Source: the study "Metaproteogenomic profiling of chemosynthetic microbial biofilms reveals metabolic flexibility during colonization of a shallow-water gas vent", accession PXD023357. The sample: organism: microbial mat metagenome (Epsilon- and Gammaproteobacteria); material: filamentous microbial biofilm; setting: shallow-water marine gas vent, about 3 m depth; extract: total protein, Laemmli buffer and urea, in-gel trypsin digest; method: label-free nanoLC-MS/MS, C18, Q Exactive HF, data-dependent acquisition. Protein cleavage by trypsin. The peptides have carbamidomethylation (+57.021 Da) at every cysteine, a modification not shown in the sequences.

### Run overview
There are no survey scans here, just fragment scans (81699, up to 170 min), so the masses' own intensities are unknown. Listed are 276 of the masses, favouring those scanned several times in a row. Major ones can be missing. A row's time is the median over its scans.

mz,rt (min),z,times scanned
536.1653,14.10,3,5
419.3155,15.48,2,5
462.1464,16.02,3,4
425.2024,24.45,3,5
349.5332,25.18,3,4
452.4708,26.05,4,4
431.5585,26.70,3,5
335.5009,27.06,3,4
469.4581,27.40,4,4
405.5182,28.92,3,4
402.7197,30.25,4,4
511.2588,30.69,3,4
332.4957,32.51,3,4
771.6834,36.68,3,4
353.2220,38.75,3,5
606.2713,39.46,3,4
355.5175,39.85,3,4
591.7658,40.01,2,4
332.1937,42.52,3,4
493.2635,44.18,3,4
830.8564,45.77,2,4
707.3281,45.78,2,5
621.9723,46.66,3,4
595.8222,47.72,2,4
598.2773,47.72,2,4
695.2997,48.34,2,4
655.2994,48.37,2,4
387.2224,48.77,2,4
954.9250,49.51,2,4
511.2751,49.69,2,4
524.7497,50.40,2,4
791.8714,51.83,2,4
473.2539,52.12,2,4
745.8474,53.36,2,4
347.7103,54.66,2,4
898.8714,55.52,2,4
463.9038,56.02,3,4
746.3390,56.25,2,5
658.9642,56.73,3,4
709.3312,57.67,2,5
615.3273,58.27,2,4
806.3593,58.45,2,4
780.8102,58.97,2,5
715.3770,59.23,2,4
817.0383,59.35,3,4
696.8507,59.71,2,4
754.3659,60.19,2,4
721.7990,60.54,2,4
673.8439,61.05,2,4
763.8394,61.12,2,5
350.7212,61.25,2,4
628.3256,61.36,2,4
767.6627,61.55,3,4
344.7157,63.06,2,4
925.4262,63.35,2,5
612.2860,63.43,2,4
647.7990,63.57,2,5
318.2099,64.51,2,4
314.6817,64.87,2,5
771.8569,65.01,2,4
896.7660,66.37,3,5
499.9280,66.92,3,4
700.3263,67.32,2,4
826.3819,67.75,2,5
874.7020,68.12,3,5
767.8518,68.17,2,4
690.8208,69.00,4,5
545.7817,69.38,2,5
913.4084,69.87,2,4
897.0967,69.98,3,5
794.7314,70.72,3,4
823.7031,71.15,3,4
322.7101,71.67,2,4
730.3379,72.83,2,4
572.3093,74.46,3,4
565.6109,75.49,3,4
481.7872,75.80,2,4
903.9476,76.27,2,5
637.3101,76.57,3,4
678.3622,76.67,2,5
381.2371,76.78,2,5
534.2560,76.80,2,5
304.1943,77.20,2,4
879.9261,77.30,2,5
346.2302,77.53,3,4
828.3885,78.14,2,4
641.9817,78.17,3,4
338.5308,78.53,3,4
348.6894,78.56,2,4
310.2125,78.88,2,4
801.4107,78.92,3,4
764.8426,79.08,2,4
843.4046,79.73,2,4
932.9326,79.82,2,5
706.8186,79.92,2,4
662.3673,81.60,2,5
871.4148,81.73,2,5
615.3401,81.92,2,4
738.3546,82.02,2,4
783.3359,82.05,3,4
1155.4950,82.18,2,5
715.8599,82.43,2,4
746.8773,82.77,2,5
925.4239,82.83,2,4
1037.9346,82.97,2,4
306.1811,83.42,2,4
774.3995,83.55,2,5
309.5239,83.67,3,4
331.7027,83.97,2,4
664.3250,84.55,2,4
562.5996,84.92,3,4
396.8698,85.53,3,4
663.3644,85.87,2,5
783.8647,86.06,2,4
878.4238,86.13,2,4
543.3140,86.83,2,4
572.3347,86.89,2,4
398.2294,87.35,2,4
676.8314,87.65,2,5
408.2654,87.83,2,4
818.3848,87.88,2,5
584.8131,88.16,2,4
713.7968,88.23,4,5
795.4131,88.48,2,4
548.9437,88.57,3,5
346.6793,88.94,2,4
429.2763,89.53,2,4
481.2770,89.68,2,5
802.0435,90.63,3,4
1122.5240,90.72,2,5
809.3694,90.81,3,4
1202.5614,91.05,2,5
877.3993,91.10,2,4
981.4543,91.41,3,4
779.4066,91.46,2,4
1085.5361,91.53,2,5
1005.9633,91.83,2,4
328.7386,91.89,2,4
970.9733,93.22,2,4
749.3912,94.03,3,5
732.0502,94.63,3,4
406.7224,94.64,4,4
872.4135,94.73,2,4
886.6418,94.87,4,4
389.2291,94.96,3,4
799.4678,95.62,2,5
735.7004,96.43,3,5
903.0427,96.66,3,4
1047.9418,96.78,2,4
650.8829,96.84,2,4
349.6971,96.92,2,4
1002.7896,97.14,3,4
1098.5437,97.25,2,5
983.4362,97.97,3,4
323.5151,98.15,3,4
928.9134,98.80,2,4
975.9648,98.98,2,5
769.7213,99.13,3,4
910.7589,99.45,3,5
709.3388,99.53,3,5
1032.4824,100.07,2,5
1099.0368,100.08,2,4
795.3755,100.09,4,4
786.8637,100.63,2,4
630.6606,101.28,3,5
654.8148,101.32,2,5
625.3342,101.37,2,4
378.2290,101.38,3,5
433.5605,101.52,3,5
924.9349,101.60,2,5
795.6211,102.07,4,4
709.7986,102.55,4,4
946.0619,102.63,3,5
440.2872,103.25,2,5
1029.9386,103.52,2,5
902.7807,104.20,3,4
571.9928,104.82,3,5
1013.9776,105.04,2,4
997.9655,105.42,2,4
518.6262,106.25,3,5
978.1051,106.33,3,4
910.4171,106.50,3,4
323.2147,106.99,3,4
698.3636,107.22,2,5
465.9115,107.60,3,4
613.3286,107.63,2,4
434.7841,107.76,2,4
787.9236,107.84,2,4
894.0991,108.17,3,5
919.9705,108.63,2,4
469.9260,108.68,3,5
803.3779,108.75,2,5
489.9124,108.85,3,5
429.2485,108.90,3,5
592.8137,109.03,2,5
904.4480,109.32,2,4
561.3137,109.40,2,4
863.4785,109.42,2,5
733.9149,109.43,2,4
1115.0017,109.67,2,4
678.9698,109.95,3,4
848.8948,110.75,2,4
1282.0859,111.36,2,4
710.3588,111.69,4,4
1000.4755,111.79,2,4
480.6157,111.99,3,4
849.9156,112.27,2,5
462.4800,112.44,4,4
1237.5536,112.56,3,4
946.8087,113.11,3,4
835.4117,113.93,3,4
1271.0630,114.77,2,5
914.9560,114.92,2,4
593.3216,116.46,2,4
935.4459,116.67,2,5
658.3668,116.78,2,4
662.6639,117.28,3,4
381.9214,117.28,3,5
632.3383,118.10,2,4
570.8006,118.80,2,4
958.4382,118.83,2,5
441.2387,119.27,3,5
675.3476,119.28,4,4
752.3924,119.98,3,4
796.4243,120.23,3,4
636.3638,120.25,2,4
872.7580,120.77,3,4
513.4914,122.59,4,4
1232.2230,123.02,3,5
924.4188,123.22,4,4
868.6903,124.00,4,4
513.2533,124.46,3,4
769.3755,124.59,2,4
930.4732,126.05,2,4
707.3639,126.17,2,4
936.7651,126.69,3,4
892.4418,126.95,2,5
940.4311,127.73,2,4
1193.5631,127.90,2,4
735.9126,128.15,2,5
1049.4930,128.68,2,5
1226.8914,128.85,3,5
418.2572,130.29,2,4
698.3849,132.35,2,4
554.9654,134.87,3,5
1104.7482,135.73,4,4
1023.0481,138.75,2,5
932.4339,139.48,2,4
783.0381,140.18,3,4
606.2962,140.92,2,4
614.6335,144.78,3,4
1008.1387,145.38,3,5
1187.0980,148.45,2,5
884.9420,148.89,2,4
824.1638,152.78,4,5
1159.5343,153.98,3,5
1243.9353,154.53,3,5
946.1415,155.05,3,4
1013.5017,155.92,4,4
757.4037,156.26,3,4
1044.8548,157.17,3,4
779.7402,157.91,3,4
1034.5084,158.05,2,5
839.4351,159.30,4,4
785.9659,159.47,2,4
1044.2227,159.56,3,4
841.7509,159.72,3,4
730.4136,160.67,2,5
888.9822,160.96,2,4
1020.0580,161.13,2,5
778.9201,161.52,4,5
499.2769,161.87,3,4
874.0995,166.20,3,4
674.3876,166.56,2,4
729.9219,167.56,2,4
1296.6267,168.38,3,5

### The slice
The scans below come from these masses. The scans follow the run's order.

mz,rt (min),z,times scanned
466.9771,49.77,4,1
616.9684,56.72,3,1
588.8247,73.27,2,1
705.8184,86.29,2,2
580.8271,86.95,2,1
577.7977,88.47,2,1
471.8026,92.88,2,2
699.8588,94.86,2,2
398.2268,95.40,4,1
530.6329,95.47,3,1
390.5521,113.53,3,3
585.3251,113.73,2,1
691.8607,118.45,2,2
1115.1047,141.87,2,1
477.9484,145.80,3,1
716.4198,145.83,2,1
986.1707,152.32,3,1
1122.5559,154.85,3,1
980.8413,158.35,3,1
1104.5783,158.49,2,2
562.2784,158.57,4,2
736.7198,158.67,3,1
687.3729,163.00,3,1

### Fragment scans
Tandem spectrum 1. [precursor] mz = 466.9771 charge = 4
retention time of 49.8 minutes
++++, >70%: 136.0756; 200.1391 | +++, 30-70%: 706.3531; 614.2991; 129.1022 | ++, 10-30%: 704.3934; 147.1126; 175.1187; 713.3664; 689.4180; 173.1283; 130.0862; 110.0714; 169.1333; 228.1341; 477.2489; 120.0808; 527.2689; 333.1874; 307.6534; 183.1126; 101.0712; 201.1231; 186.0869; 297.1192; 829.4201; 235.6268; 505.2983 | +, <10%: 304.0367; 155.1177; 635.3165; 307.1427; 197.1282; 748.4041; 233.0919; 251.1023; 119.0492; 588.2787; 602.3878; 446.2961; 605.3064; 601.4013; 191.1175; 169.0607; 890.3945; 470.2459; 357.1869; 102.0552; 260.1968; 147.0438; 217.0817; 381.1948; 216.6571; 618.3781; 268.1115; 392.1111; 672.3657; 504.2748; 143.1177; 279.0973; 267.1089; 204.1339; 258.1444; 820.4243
Candidates, best first:
* YDEM[Oxidation]IKQEVVSGHASR (prob. 0.90)
Fragment assignments:
101.0712  imm Q
102.0552  imm E
110.0714  imm H
136.0756  imm Y
175.1187  y1
235.6268  y4²⁺
251.1023  a2
279.0973  b2
307.6534  y6²⁺
333.1874  y3
357.1869  y7²⁺
392.1111  int. DEM[Oxidation]
470.2459  y4
527.2689  y5
614.2991  y6
713.3664  y7

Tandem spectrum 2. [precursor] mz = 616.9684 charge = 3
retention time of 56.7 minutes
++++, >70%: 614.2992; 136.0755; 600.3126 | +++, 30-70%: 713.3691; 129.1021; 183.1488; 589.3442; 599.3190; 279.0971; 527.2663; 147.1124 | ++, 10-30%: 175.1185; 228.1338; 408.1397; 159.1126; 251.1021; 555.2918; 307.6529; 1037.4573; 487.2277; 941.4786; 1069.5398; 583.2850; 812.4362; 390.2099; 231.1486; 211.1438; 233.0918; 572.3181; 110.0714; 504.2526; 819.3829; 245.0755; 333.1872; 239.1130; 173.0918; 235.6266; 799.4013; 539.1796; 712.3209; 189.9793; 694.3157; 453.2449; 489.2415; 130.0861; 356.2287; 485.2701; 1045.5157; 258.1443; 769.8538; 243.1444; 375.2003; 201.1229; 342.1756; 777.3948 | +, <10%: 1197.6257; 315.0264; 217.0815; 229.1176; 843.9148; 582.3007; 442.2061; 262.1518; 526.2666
Relative to scan 1, this peptide measures about 16.00 Da lighter. The peaks in common include scan 1's b2, y1, y3, y4²⁺, y5, y6, y6²⁺ and y7.
Candidates, best first:
* YDEMIKQEVVSGHASR (prob. 0.99)
Fragment assignments:
110.0714  imm H
136.0755  imm Y
175.1185  y1
201.1229  int. EV-CO
217.0815  int. DE-CO
229.1176  int. EV
235.6266  y4²⁺
245.0755  int. DE
251.1021  a2
262.1518  y2
279.0971  b2
307.6529  y6²⁺
333.1872  y3
408.1397  b3
485.2701  int. KQEV
526.2666  y10-H2O²⁺
527.2663  y5
539.1796  b4
599.3190  y11²⁺
614.2992  y6
713.3691  y7
777.3948  y14-NH3²⁺
812.4362  y8
941.4786  y9
1037.4573  b8
1069.5398  y10
1197.6257  y11

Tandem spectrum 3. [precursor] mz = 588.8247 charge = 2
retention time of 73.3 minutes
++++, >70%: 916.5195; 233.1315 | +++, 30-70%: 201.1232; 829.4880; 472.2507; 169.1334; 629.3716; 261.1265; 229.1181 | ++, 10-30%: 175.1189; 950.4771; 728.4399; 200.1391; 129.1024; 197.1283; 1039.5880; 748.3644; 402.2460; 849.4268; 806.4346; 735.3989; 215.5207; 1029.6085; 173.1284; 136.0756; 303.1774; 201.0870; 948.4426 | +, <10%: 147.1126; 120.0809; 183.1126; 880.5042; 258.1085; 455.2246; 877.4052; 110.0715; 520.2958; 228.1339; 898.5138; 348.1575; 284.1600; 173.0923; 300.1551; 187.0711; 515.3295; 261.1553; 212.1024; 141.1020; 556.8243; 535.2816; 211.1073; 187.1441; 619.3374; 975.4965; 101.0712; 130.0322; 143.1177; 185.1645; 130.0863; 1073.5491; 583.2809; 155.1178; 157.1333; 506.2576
Candidates, best first:
* M[Oxidation]LSTVNIVQR (prob. 0.99)
Fragment assignments:
101.0712  imm Q
173.1284  int. LS-CO
175.1189  y1
183.1126  int. LS-H2O
197.1283  b2-CH4SO
200.1391  int. NI-CO
201.1232  int. LS
228.1339  int. NI
233.1315  a2
261.1265  b2
284.1600  b3-CH4SO
303.1774  y2
348.1575  b3
402.2460  y3
515.3295  y4
556.8243  parent-CH4SO²⁺
629.3716  y5
728.4399  y6
829.4880  y7
898.5138  y8-H2O
916.5195  y8
1029.6085  y9

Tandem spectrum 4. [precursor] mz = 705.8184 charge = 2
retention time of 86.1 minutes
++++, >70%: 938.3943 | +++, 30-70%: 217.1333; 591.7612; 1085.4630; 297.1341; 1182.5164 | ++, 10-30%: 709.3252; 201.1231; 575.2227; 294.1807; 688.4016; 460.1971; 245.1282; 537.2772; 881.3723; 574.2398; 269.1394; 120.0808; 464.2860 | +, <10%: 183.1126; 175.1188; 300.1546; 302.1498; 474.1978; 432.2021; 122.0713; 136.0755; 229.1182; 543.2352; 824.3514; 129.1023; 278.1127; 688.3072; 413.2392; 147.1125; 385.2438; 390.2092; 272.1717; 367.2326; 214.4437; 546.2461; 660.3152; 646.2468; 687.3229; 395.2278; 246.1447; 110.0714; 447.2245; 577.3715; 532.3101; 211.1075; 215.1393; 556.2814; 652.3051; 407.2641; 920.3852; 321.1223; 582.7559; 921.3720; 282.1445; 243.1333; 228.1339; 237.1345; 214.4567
Candidates, best first:
* EVPFGGDGDFSQR (prob. 0.99)
Fragment assignments:
120.0808  imm F
175.1188  y1
201.1231  a2
211.1075  b2-H2O
217.1333  int. PF-CO
229.1182  b2
245.1282  int. PF
302.1498  int. PFG
390.2092  y3
474.1978  int. PFGGD
537.2772  y4
543.2352  y10²⁺
582.7559  y11-H2O²⁺
591.7612  y11²⁺
652.3051  y5
709.3252  y6
824.3514  y7
881.3723  y8
920.3852  y9-H2O
921.3720  y9-NH3
938.3943  y9
1085.4630  y10
1182.5164  y11

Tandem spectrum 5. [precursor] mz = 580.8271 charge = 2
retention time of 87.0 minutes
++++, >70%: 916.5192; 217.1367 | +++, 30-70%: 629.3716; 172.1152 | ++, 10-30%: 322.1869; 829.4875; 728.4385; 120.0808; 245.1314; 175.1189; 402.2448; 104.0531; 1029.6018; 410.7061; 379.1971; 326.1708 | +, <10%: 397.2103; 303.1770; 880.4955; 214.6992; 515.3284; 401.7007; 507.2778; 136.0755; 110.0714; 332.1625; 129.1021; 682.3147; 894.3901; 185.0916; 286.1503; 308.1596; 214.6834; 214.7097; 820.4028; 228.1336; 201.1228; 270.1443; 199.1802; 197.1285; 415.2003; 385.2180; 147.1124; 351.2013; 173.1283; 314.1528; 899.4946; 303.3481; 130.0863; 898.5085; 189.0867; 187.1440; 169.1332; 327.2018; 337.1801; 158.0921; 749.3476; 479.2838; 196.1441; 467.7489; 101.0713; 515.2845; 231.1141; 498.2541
Against scan 3, this peptide measures about 16.00 Da lighter. Shared peaks include scan 3's y2, y3, y4, y5, y6, y7, y8 and y9. Shifted by that mass: scan 3's b2 to 245.1314, b3 to 332.1625.
Candidates, best first:
* MLSTVNIVQR (prob. 0.99)
Fragment assignments:
101.0713  imm Q
104.0531  imm M
158.0921  y1-NH3
173.1283  int. LS-CO
175.1189  y1
189.0867  int. ST
201.1228  int. LS
217.1367  a2
228.1336  int. NI
245.1314  b2
286.1503  y2-NH3
303.1770  y2
314.1528  b3-H2O
327.2018  int. VNI
332.1625  b3
385.2180  y3-NH3
402.2448  y3
415.2003  b4-H2O
515.3284  y4
629.3716  y5
728.4385  y6
829.4875  y7
898.5085  y8-H2O
899.4946  y8-NH3
916.5192  y8
1029.6018  y9

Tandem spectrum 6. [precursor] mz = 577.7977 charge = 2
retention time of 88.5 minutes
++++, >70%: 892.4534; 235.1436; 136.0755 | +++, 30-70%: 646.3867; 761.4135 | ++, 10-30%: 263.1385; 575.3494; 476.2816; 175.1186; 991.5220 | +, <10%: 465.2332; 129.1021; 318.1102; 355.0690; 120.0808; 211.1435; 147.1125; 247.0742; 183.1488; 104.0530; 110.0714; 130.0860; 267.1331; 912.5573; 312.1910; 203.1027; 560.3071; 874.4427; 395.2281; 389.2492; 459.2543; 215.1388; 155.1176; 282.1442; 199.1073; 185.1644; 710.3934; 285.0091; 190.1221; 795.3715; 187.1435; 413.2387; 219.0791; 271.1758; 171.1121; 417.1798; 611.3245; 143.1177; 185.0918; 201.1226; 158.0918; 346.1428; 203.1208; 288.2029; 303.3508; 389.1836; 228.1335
Candidates, best first:
* YVMDAVSTIR (prob. 0.99)
Fragment assignments:
104.0530  imm M
136.0755  imm Y
143.1177  int. AV-CO
158.0918  y1-NH3
171.1121  int. AV
175.1186  y1
187.1435  int. TI-CO
215.1388  int. TI
219.0791  int. MD-CO
235.1436  a2
247.0742  int. MD
263.1385  b2
271.1758  y2-NH3
288.2029  y2
318.1102  int. MDA
346.1428  int. VMD
389.2492  y3
417.1798  int. VMDA
459.2543  y4-NH3
476.2816  y4
575.3494  y5
646.3867  y6
761.4135  y7
874.4427  y8-H2O
892.4534  y8
991.5220  y9

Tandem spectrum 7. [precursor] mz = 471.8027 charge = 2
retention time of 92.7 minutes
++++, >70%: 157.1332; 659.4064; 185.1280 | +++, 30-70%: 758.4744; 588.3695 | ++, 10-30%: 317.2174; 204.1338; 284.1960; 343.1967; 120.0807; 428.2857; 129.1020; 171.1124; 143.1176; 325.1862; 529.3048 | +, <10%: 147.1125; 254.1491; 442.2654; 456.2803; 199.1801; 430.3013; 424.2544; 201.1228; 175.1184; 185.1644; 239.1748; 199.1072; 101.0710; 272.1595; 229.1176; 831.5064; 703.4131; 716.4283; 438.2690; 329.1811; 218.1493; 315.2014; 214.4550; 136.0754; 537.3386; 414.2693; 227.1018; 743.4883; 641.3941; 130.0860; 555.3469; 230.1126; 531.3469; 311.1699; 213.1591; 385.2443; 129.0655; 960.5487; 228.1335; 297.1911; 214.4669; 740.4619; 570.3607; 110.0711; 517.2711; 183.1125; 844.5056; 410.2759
Candidates, best first:
* ALVAGTLIGK (prob. 0.99)
Fragment assignments:
101.0710  int. AG-CO
129.0655  int. AG
129.1020  y1-H2O
130.0860  y1-NH3
143.1176  int. VA-CO
147.1125  y1
157.1332  a2
171.1124  int. VA
185.1280  b2
185.1644  int. LV-CO
204.1338  y2
213.1591  int. LV
228.1335  int. VAG
230.1126  int. AGT
254.1491  int. GTL-H2O
272.1595  int. GTL
284.1960  b3
317.2174  y3
329.1811  int. VAGT
343.1967  int. AGTL
385.2443  int. GTLI
430.3013  y4
531.3469  y5
570.3607  y6-H2O
588.3695  y6
641.3941  y7-H2O
659.4064  y7
740.4619  y8-H2O
758.4744  y8

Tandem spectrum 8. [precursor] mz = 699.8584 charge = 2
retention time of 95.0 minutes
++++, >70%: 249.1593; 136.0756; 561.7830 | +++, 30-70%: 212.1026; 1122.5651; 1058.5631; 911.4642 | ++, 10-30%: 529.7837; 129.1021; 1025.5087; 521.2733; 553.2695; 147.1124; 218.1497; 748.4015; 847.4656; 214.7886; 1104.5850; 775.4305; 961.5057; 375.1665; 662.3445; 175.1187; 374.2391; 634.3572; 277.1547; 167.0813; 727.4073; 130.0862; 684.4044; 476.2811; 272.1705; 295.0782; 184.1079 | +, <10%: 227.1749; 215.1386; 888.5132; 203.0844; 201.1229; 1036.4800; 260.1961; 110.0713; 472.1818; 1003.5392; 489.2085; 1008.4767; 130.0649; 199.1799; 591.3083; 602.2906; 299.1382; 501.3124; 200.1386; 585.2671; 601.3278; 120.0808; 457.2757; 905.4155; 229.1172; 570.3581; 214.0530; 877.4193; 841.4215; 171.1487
Candidates, best first:
* YIPNYNLM[Oxidation]GVAK (prob. 0.99)
Fragment assignments:
129.1021  y1-H2O
130.0862  y1-NH3
136.0756  imm Y
147.1124  y1
184.1079  int. PN-CO
200.1386  y2-H2O
201.1229  y2-NH3
212.1026  int. PN
218.1497  y2
249.1593  a2
277.1547  b2
374.2391  y4
375.1665  int. PNY
457.2757  y5-CH4SO
489.2085  int. PNYN
521.2733  y5
529.7837  y10-CH4SO²⁺
553.2695  y10-NH3²⁺
561.7830  y10²⁺
570.3581  y6-CH4SO
602.2906  int. PNYNL
634.3572  y6
684.4044  y7-CH4SO
748.4015  y7
847.4656  y8-CH4SO
911.4642  y8
961.5057  y9-CH4SO
1008.4767  y9-NH3
1025.5087  y9
1058.5631  y10-CH4SO
1122.5651  y10
Apparently also in the isolation window: M[Oxidation]M[Oxidation]TDIIADSLTR, charge 2, m/z 699.83; its peaks: y1 175.1187, b2 295.0782, y4 476.2811, y5 591.3083, y6 662.3445, y7 775.4305, y8 888.5132, y9 1003.5392, y10 1104.5850

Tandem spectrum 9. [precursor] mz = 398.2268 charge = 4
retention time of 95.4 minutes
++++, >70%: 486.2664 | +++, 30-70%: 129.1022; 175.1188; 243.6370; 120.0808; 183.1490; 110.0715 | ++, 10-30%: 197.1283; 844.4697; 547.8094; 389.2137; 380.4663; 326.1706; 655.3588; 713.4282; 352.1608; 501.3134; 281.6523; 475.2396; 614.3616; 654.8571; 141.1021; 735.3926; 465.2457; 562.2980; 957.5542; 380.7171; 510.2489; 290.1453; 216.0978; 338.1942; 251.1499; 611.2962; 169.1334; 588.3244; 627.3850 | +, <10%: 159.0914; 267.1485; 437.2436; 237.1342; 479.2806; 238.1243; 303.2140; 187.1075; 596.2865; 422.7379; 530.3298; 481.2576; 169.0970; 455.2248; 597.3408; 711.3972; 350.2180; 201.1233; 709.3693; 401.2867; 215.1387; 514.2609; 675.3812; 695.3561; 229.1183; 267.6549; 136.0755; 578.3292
Candidates, best first:
* APIDVHLMVKPVDR (prob. 0.99)
Fragment assignments:
110.0715  imm H
141.1021  a2
169.0970  b2
169.1334  int. PV-CO
175.1188  y1
197.1283  int. PV
201.1233  int. ID-CO
229.1183  int. ID
237.1342  int. VH
243.6370  y4²⁺
251.1499  int. HL
290.1453  y2
326.1706  int. PID
350.2180  int. VHL
352.1608  int. DVH
380.4663  y13⁴⁺
380.7171  y13⁴⁺ 13C
389.2137  y3
422.7379  y7²⁺
465.2457  int. IDVH
479.2806  y8²⁺
481.2576  int. VHLM
486.2664  y4
547.8094  y9²⁺
562.2980  int. PIDVH
597.3408  y10²⁺
614.3616  y5
654.8571  y11²⁺
655.3588  y11²⁺ 13C
675.3812  int. PIDVHL
711.3972  y12²⁺
713.4282  y6
844.4697  y7
957.5542  y8

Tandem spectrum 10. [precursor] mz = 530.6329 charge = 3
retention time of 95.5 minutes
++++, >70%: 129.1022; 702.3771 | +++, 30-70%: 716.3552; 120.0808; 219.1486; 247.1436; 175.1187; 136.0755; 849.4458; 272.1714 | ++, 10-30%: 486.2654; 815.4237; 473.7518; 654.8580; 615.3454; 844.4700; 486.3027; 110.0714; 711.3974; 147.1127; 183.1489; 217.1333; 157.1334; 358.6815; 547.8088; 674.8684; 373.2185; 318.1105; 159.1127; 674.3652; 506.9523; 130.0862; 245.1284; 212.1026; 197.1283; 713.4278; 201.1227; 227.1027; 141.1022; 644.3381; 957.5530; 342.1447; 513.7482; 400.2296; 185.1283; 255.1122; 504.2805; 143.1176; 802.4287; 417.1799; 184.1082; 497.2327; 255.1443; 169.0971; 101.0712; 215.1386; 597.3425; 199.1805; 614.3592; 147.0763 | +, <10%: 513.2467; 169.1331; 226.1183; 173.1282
Same neutral mass as scan 9, at another charge and at about the same time. Shared peaks include scan 9's y5, y6, y7, y8, y9²⁺, y10²⁺, y11²⁺ and y12²⁺.
Candidates, best first:
* APIDVHLMVKPVDR (prob. 0.99)
Fragment assignments:
110.0714  imm H
141.1022  a2
169.0971  b2
175.1187  y1
486.2654  y4
506.9523  y13³⁺
547.8088  y9²⁺
597.3425  y10²⁺
614.3592  y5
654.8580  y11²⁺
711.3974  y12²⁺
713.4278  y6
844.4700  y7
957.5530  y8

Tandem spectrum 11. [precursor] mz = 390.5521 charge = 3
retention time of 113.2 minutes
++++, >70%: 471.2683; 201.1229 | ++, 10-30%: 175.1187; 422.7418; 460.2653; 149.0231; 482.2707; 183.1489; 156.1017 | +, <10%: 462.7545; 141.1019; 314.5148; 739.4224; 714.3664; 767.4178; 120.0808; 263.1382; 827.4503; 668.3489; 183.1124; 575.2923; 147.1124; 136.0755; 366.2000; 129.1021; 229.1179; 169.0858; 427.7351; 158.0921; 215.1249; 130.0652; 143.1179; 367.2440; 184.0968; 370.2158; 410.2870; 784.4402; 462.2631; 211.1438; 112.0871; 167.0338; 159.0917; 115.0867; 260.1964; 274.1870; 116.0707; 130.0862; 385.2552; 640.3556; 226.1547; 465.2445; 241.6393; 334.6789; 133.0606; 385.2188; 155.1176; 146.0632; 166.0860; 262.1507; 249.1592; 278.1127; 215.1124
Candidates, best first:
* DIPIRDWVR (prob. 0.99)
Fragment assignments:
112.0871  imm R-NH3
158.0921  y1-NH3
159.0917  imm W
175.1187  y1
183.1489  int. IP-CO
201.1229  a2
211.1438  int. IP
229.1179  b2
274.1870  y2
314.5148  y7³⁺
366.2000  y5²⁺
367.2440  int. PIR
385.2188  int. IRD
422.7418  y6²⁺
460.2653  y3
462.2631  y7-H2O²⁺
462.7545  y7-NH3²⁺
471.2683  y7²⁺
482.2707  int. PIRD
575.2923  y4
668.3489  int. PIRDW
714.3664  y5-NH3
767.4178  int. PIRDWV
827.4503  y6-NH3

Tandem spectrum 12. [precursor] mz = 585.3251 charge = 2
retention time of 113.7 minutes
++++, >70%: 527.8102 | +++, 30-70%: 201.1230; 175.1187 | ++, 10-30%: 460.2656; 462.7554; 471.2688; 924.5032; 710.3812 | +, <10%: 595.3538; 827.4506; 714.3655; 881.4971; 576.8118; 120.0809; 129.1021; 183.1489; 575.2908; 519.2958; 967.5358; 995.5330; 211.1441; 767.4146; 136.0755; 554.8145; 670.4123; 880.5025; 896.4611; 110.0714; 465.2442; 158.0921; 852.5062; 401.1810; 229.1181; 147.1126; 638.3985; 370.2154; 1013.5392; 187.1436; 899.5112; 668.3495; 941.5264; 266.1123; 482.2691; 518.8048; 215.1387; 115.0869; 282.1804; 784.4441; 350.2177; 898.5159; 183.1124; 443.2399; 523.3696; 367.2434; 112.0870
The same neutral mass as scan 11, at another charge. Recurring here: scan 11's b2, y1, y3, y4 and y7²⁺.
Candidates, best first:
* DIPIRDWVR (prob. 0.99)
Fragment assignments:
112.0870  imm R-NH3
158.0921  y1-NH3
175.1187  y1
183.1489  int. IP-CO
201.1230  a2
211.1441  int. IP
229.1181  b2
367.2434  int. PIR
401.1810  int. DWV
443.2399  y3-NH3
460.2656  y3
462.7554  y7-NH3²⁺
471.2688  y7²⁺
482.2691  int. PIRD
518.8048  y8-H2O²⁺
519.2958  y8-NH3²⁺
527.8102  y8²⁺
575.2908  y4
576.8118  parent-NH3²⁺
595.3538  b5
668.3495  int. PIRDW
710.3812  b6
714.3655  y5-NH3
767.4146  int. PIRDWV
827.4506  y6-NH3
896.4611  b7
924.5032  y7-NH3
941.5264  y7
967.5358  a8
995.5330  b8

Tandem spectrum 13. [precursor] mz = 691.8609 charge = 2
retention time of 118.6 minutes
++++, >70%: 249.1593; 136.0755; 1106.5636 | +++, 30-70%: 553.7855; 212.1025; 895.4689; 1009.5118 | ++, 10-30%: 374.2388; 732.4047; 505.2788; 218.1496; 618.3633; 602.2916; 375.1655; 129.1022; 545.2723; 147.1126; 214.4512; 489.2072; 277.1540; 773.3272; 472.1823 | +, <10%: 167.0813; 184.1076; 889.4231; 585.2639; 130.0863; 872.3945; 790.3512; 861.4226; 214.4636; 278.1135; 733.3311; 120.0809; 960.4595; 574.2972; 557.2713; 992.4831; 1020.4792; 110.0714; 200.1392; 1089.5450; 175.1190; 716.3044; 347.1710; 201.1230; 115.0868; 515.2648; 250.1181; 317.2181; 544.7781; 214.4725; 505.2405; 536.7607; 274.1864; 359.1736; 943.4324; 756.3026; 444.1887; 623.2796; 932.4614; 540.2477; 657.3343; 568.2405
Compared with scan 8, this peptide measures about 15.99 Da lighter. The peaks in common include scan 8's b2, y1, y2 and y4. Shifted by that mass: that scan's y5 to 505.2788, y6 to 618.3633, y7 to 732.4047, y8 to 895.4689, y9 to 1009.5118.
Candidates, best first:
* YIPNYNLMGVAK (prob. 0.99)
Fragment assignments:
129.1022  y1-H2O
130.0863  y1-NH3
136.0755  imm Y
147.1126  y1
184.1076  int. PN-CO
200.1392  y2-H2O
201.1230  y2-NH3
212.1025  int. PN
218.1496  y2
249.1593  a2
250.1181  int. NY-CO
277.1540  b2
278.1135  int. NY
317.2181  y3
359.1736  int. NLM
374.2388  y4
375.1655  int. PNY
489.2072  int. PNYN
505.2405  int. NYNL
505.2788  y5
545.2723  y10-NH3²⁺
553.7855  y10²⁺
602.2916  int. PNYNL
618.3633  y6
732.4047  y7
733.3311  int. PNYNLM
895.4689  y8
992.4831  y9-NH3
1009.5118  y9
1089.5450  y10-NH3
1106.5636  y10

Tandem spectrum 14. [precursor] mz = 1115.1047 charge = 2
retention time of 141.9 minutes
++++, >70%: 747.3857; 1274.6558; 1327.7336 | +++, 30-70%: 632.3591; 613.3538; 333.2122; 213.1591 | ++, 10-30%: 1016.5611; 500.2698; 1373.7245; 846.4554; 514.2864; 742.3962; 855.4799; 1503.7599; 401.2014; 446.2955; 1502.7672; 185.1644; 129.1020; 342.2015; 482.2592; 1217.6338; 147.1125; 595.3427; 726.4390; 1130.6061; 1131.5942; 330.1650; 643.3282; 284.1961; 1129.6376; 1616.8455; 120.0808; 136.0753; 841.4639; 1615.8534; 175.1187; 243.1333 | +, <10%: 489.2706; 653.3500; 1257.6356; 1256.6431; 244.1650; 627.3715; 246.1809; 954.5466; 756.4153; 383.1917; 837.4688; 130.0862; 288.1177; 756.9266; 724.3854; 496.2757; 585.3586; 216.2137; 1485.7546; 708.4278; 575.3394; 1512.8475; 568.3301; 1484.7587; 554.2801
Candidates, best first:
* VIASELLEVGSNGLVN[Deamidated]GEISVK with an M+1 precursor (prob. 0.90)
Fragment assignments:
129.1020  y1-H2O
130.0862  y1-NH3
147.1125  y1
185.1644  a2
213.1591  b2
243.1333  int. EL
246.1809  y2
284.1961  b3
288.1177  int. ASE
330.1650  int. SEL
333.2122  y3
342.2015  int. LEV
401.2014  int. IASE
446.2955  y4
482.2592  b5-H2O
500.2698  b5
575.3394  y5
585.3586  a6
595.3427  b6-H2O
613.3538  b6
632.3591  y6
708.4278  b7-H2O
726.4390  b7
747.3857  y7
837.4688  b8-H2O
846.4554  y8
855.4799  b8
954.5466  b9
1016.5611  y10
1130.6061  y11
1217.6338  y12
1256.6431  y13-H2O
1257.6356  y13-NH3
1274.6558  y13
1373.7245  y14
1484.7587  y15-H2O
1485.7546  y15-H2O 13C
1502.7672  y15
1503.7599  y15 13C
1615.8534  y16
1616.8455  y16 13C

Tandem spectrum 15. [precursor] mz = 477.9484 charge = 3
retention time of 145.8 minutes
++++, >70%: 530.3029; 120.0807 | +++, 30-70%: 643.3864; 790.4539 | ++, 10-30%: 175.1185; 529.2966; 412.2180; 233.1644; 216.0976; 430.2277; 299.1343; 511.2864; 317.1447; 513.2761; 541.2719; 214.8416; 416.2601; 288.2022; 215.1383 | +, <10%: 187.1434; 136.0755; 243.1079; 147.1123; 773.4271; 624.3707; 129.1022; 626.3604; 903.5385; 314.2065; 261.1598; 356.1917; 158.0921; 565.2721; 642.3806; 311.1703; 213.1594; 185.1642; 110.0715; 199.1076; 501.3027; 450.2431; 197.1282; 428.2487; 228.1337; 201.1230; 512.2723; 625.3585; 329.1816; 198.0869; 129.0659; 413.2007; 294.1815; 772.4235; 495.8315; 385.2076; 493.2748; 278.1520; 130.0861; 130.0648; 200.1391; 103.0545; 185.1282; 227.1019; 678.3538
Candidates, best first:
* TNTLVIFINQIR (prob. 0.99)
Fragment assignments:
120.0807  imm F
158.0921  y1-NH3
175.1185  y1
185.1642  int. LV-CO
187.1434  int. TL-CO
197.1282  int. TL-H2O
198.0869  b2-H2O
200.1391  int. IN-CO
213.1594  int. LV
215.1383  int. TL
216.0976  b2
228.1337  int. IN
233.1644  int. IF-CO
243.1079  int. NQ
261.1598  int. IF
288.2022  y2
299.1343  b3-H2O
311.1703  int. NTL-H2O
314.2065  int. TLV
317.1447  b3
329.1816  int. NTL
356.1917  int. INQ
412.2180  b4-H2O
413.2007  b4-NH3
416.2601  y3
428.2487  int. NTLV
430.2277  b4
501.3027  a5
511.2864  b5-H2O
512.2723  b5-NH3
513.2761  y4-NH3
529.2966  b5
530.3029  y4
624.3707  b6-H2O
625.3585  b6-NH3
626.3604  y5-NH3
642.3806  b6
643.3864  y5
772.4235  b7-NH3
773.4271  y6-NH3
790.4539  y6
903.5385  y7

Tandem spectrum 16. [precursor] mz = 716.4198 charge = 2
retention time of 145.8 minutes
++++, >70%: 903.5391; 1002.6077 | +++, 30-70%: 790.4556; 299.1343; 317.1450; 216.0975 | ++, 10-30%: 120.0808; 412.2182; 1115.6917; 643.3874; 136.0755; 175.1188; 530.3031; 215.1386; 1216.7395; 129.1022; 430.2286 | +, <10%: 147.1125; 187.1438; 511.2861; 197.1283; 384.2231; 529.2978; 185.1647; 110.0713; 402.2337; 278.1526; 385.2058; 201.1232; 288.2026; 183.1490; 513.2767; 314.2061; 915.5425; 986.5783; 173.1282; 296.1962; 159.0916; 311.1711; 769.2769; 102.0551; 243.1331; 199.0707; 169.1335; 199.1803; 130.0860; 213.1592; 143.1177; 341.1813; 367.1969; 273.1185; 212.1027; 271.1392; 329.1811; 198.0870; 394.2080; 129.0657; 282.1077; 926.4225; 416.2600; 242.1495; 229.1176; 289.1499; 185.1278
The same neutral mass as scan 15, in a different charge state and at about the same time. The peaks in common include scan 15's b5, y1, y2, y3, y4, y5, y6 and y7.
Candidates, best first:
* TNTLVIFINQIR (prob. 0.99)
Fragment assignments:
120.0808  imm F
175.1188  y1
185.1647  int. LV-CO
187.1438  int. TL-CO
197.1283  int. TL-H2O
198.0870  b2-H2O
199.0707  b2-NH3
213.1592  int. LV
215.1386  int. TL
216.0975  b2
242.1495  int. QI
288.2026  y2
289.1499  a3
296.1962  int. TLV-H2O
299.1343  b3-H2O
311.1711  int. NTL-H2O
314.2061  int. TLV
317.1450  b3
329.1811  int. NTL
402.2337  a4
412.2182  b4-H2O
416.2600  y3
430.2286  b4
511.2861  b5-H2O
513.2767  y4-NH3
529.2978  b5
530.3031  y4
643.3874  y5
790.4556  y6
903.5391  y7
1002.6077  y8
1115.6917  y9
1216.7395  y10

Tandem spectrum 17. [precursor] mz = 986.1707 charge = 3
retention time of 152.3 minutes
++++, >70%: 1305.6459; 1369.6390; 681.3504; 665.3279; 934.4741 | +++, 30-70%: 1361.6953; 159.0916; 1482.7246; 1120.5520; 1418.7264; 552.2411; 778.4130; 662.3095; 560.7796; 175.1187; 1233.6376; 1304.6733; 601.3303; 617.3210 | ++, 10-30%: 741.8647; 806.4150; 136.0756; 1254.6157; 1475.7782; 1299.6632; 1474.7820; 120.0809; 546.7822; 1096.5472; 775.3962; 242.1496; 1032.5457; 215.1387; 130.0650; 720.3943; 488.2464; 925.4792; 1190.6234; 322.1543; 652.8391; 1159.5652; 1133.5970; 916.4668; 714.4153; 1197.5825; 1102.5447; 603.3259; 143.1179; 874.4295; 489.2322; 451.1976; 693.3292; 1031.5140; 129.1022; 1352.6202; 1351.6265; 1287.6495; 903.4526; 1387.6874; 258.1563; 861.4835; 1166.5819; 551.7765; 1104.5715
Candidates, best first:
* EGLAANHIEWIAGIINGTGNFILSE[Methyl]M[Oxidation]R (prob. 0.80)
Fragment assignments:
120.0809  imm F
159.0916  imm W
175.1187  y1
242.1496  int. GLA
258.1563  y2-CH4SO
322.1543  y2
488.2464  y4-CH4SO
552.2411  y4
601.3303  y5-CH4SO
665.3279  y5
693.3292  b7
714.4153  y6-CH4SO
778.4130  y6
806.4150  b8
861.4835  y7-CH4SO
925.4792  y7
1032.5457  y9-CH4SO
1096.5472  y9
1133.5970  y10-CH4SO
1197.5825  y10
1254.6157  y11
1287.6495  b12-H2O
1305.6459  b12
1351.6265  y12-NH3
1352.6202  y12-NH3 13C
1475.7782  b14

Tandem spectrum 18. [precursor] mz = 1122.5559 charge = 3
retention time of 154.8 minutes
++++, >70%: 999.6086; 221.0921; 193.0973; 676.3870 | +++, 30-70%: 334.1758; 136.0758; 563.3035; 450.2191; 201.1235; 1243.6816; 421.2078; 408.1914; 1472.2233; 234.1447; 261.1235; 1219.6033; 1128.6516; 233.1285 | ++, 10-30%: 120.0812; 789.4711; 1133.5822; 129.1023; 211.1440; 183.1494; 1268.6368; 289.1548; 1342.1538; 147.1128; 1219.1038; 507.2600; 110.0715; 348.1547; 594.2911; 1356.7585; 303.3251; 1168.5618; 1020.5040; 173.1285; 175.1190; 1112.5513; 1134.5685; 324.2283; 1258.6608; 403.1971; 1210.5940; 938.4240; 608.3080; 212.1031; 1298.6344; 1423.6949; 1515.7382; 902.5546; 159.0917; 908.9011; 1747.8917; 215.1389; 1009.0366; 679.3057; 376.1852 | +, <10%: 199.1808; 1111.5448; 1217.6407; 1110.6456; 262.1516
Candidates, best first:
* GYLSPYFVTNTDKMTCEIDEP[Oxidation]LILLTDAK with an M+2 precursor (prob. 0.99)
Fragment assignments:
120.0812  imm F
129.1023  y1-H2O
136.0758  imm Y
147.1128  y1
193.0973  a2
201.1235  y2-NH3
215.1389  int. LT
221.0921  b2
233.1285  int. PY-CO
261.1235  int. PY
334.1758  b3
348.1547  int. SPY
403.1971  b4-H2O
408.1914  int. PYF
421.2078  b4
507.2600  int. PYFV
608.3080  int. PYFVT
999.6086  y9
1110.6456  y10-H2O
1111.5448  y19²⁺
1128.6516  y10
1168.5618  y20²⁺
1219.1038  y21²⁺
1219.6033  y21²⁺ 13C
1243.6816  y11
1268.6368  y22²⁺
1342.1538  y23²⁺
1356.7585  y12
1423.6949  y24²⁺
1472.2233  y25²⁺
1515.7382  y26²⁺

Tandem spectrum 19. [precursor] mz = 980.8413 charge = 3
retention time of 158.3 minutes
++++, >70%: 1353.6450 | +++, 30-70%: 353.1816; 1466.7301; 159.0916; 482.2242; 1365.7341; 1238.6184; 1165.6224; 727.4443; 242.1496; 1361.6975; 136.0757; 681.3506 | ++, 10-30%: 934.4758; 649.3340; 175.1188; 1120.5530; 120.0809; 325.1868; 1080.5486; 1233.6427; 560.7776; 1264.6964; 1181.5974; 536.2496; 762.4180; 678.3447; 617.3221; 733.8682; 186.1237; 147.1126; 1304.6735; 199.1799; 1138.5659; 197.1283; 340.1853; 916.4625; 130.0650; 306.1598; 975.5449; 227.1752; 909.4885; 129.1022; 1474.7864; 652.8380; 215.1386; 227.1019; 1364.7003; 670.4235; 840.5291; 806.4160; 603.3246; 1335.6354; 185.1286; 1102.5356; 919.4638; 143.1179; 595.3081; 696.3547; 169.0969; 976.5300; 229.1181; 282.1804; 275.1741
Candidates, best first:
* EGLAANHIEWIAGIINGTGNFILSE[Methyl]MR (prob. 0.40)
Fragment assignments:
120.0809  imm F
159.0916  imm W
175.1188  y1
242.1496  int. GLA
306.1598  y2
353.1816  b4-H2O
536.2496  y4
649.3340  y5
762.4180  y6
806.4160  b8
909.4885  y7
1080.5486  y9
1181.5974  y10
1238.6184  y11
1335.6354  y12-NH3

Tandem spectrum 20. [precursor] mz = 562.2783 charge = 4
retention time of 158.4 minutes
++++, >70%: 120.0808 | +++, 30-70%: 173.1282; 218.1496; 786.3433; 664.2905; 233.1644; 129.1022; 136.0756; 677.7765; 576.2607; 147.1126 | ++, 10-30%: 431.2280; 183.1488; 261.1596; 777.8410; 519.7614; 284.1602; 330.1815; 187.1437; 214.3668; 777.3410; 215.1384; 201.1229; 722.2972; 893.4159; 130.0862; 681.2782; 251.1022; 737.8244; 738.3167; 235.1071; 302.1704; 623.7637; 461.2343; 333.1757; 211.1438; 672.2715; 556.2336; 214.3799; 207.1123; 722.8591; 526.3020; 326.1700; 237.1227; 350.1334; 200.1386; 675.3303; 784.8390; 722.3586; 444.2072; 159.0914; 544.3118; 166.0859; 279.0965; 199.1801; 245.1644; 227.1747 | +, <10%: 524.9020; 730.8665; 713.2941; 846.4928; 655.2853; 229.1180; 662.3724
Candidates, best first:
* IFSITLPLDLYEQVDQDAK, carrying a calcium ion in place of two protons (+37.947 Da) at an undetermined site (prob. 0.90)
Fragment assignments:
120.0808  imm F
129.1022  y1-H2O
130.0862  y1-NH3
136.0756  imm Y
147.1126  y1
183.1488  int. LP-CO
187.1437  int. IT-CO
200.1386  y2-H2O
201.1229  y2-NH3
207.1123  int. FS-CO
211.1438  int. LP
215.1384  int. IT
218.1496  y2
229.1180  int. LD
233.1644  a2
235.1071  int. FS
261.1596  b2
284.1602  int. SIT-H2O
302.1704  int. SIT
326.1700  int. PLD
330.1815  b3-H2O
333.1757  y3
444.2072  y4-NH3
461.2343  y4
544.3118  b5-H2O
576.2607  y5
623.7637  y10²⁺
672.2715  y11-H2O²⁺
675.3303  y6
681.2782  y11²⁺
737.8244  y12²⁺
777.3410  y13-H2O²⁺
777.8410  y13-NH3²⁺
786.3433  y13²⁺
893.4159  y15²⁺

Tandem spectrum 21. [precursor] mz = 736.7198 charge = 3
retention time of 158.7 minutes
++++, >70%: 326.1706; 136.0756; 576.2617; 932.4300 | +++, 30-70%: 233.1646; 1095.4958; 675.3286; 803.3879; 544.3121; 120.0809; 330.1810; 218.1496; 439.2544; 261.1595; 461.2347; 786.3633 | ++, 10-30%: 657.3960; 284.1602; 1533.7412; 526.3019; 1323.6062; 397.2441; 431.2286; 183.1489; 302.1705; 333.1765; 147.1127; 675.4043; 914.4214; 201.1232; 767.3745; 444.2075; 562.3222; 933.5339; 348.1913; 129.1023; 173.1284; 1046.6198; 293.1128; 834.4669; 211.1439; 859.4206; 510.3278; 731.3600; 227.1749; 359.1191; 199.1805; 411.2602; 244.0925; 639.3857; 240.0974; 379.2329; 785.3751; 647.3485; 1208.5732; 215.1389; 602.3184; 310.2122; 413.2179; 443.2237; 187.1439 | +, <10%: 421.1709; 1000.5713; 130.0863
Relative to scan 20, the neutral mass is about 37.95 Da lighter. Shared peaks include scan 20's b2, y1, y2, y3, y4, y5 and y6. Shifted by that mass, divided by the ion's charge: that scan's y13²⁺ to 767.3745.
Candidates, best first:
* IFSITLPLDLYEQVDQDAK (prob. 0.99)
Fragment assignments:
120.0809  imm F
129.1023  y1-H2O
130.0863  y1-NH3
136.0756  imm Y
147.1127  y1
183.1489  int. LP-CO
187.1439  int. IT-CO
201.1232  y2-NH3
211.1439  int. LP
215.1389  int. IT
218.1496  y2
233.1646  a2
244.0925  int. DQ
261.1595  b2
284.1602  int. SIT-H2O
293.1128  int. YE
302.1705  int. SIT
326.1706  int. PLD
330.1810  b3-H2O
333.1765  y3
348.1913  b3
359.1191  int. DQD
421.1709  int. YEQ
439.2544  int. LPLD
443.2237  y4-H2O
444.2075  y4-NH3
461.2347  y4
544.3121  b5-H2O
562.3222  b5
576.2617  y5
602.3184  int. PLDLY
657.3960  b6-H2O
675.3286  y6
675.4043  b6
731.3600  int. PLDLYE
767.3745  y13²⁺
785.3751  y7-H2O
786.3633  y7-NH3
803.3879  y7
914.4214  y8-H2O
932.4300  y8
1000.5713  b9
1095.4958  y9
1208.5732  y10
1323.6062  y11
1533.7412  y13

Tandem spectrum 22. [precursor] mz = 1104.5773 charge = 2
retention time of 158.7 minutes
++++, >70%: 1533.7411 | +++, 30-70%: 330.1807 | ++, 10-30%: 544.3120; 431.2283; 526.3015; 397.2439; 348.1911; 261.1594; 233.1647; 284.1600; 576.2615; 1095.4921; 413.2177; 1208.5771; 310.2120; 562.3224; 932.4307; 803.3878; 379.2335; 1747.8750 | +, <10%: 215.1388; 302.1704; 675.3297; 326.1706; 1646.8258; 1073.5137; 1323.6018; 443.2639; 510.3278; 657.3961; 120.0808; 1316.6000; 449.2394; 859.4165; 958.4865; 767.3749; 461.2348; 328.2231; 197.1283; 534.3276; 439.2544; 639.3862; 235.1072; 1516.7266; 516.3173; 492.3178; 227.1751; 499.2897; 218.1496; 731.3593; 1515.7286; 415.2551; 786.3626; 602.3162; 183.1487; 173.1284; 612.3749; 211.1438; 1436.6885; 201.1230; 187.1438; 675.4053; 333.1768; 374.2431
Same neutral mass as scan 21, in a different charge state and at about the same time. The peaks in common include that scan's y6, y7, y8, y9, y10, y11, y13 and y13²⁺.
Candidates, best first:
* IFSITLPLDLYEQVDQDAK (prob. 0.99)
Fragment assignments:
120.0808  imm F
183.1487  int. LP-CO
187.1438  int. IT-CO
197.1283  int. IT-H2O
201.1230  y2-NH3
211.1438  int. LP
215.1388  int. IT
218.1496  y2
233.1647  a2
235.1072  int. FS
261.1594  b2
284.1600  int. SIT-H2O
302.1704  int. SIT
310.2120  int. ITL-H2O
326.1706  int. PLD
328.2231  int. ITL
330.1807  b3-H2O
333.1768  y3
348.1911  b3
415.2551  int. SITL
439.2544  int. LPLD
443.2639  b4-H2O
449.2394  int. FSIT
461.2348  y4
534.3276  a5
544.3120  b5-H2O
562.3224  b5
576.2615  y5
602.3162  int. PLDLY
657.3961  b6-H2O
675.3297  y6
675.4053  b6
731.3593  int. PLDLYE
767.3749  y13²⁺
786.3626  y7-NH3
803.3878  y7
932.4307  y8
1095.4921  y9
1208.5771  y10
1323.6018  y11
1436.6885  y12
1515.7286  y13-H2O
1516.7266  y13-NH3
1533.7411  y13
1646.8258  y14
1747.8750  y15

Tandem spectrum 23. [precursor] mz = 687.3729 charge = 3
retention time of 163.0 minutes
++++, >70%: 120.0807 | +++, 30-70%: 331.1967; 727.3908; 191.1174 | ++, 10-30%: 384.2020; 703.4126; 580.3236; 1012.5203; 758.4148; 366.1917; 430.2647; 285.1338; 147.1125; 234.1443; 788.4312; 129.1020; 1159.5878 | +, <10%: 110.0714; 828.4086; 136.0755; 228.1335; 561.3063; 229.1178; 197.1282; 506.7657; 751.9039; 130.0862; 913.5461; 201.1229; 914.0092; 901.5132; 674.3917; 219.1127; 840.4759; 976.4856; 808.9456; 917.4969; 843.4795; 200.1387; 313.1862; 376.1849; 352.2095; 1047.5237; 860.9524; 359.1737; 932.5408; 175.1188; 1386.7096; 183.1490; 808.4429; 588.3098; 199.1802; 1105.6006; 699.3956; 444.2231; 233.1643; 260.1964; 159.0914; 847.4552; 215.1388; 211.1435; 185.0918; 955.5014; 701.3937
Candidates, best first:
* HFVPVFIDGFLNIMVPSK (prob. 0.99)
Fragment assignments:
110.0714  imm H
120.0807  imm F
129.1020  y1-H2O
130.0862  y1-NH3
147.1125  y1
185.0918  int. PS
197.1282  int. VP
200.1387  int. LN-CO
201.1229  int. ID-CO
228.1335  int. LN
229.1178  int. ID
234.1443  y2
285.1338  b2
313.1862  y3-H2O
331.1967  y3
359.1737  int. NIM
366.1917  b3-H2O
376.1849  int. FID
384.2020  b3
430.2647  y4
506.7657  b9²⁺
561.3063  y5
580.3236  b5
674.3917  y6
699.3956  a6
727.3908  b6
788.4312  y7
840.4759  b7
901.5132  y8
955.5014  b8
1012.5203  b9
1105.6006  y10
1159.5878  b10
1386.7096  b12

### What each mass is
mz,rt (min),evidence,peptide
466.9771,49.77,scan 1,YDEM[Oxidation]IKQEVVSGHASR
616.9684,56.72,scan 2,YDEMIKQEVVSGHASR
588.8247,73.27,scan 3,M[Oxidation]LSTVNIVQR
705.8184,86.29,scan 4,EVPFGGDGDFSQR
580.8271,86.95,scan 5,MLSTVNIVQR
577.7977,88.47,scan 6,YVMDAVSTIR
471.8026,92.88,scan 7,ALVAGTLIGK
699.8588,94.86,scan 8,YIPNYNLM[Oxidation]GVAK
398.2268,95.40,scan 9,APIDVHLMVKPVDR
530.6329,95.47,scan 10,APIDVHLMVKPVDR
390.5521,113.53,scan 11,DIPIRDWVR
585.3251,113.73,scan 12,DIPIRDWVR
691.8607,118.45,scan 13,YIPNYNLMGVAK
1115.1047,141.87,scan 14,VIASELLEVGSNGLVN[Deamidated]GEISVK with an M+1 precursor
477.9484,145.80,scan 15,TNTLVIFINQIR
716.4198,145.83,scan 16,TNTLVIFINQIR
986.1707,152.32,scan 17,EGLAANHIEWIAGIINGTGNFILSE[Methyl]M[Oxidation]R (uncertain)
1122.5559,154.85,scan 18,GYLSPYFVTNTDKMTCEIDEP[Oxidation]LILLTDAK with an M+2 precursor
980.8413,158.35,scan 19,EGLAANHIEWIAGIINGTGNFILSE[Methyl]MR (only a guess)
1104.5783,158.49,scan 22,IFSITLPLDLYEQVDQDAK
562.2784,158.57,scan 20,IFSITLPLDLYEQVDQDAK with a calcium ion in place of two protons (+37.947 Da) (unlocalised)
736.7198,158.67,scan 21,IFSITLPLDLYEQVDQDAK
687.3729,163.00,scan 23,HFVPVFIDGFLNIMVPSK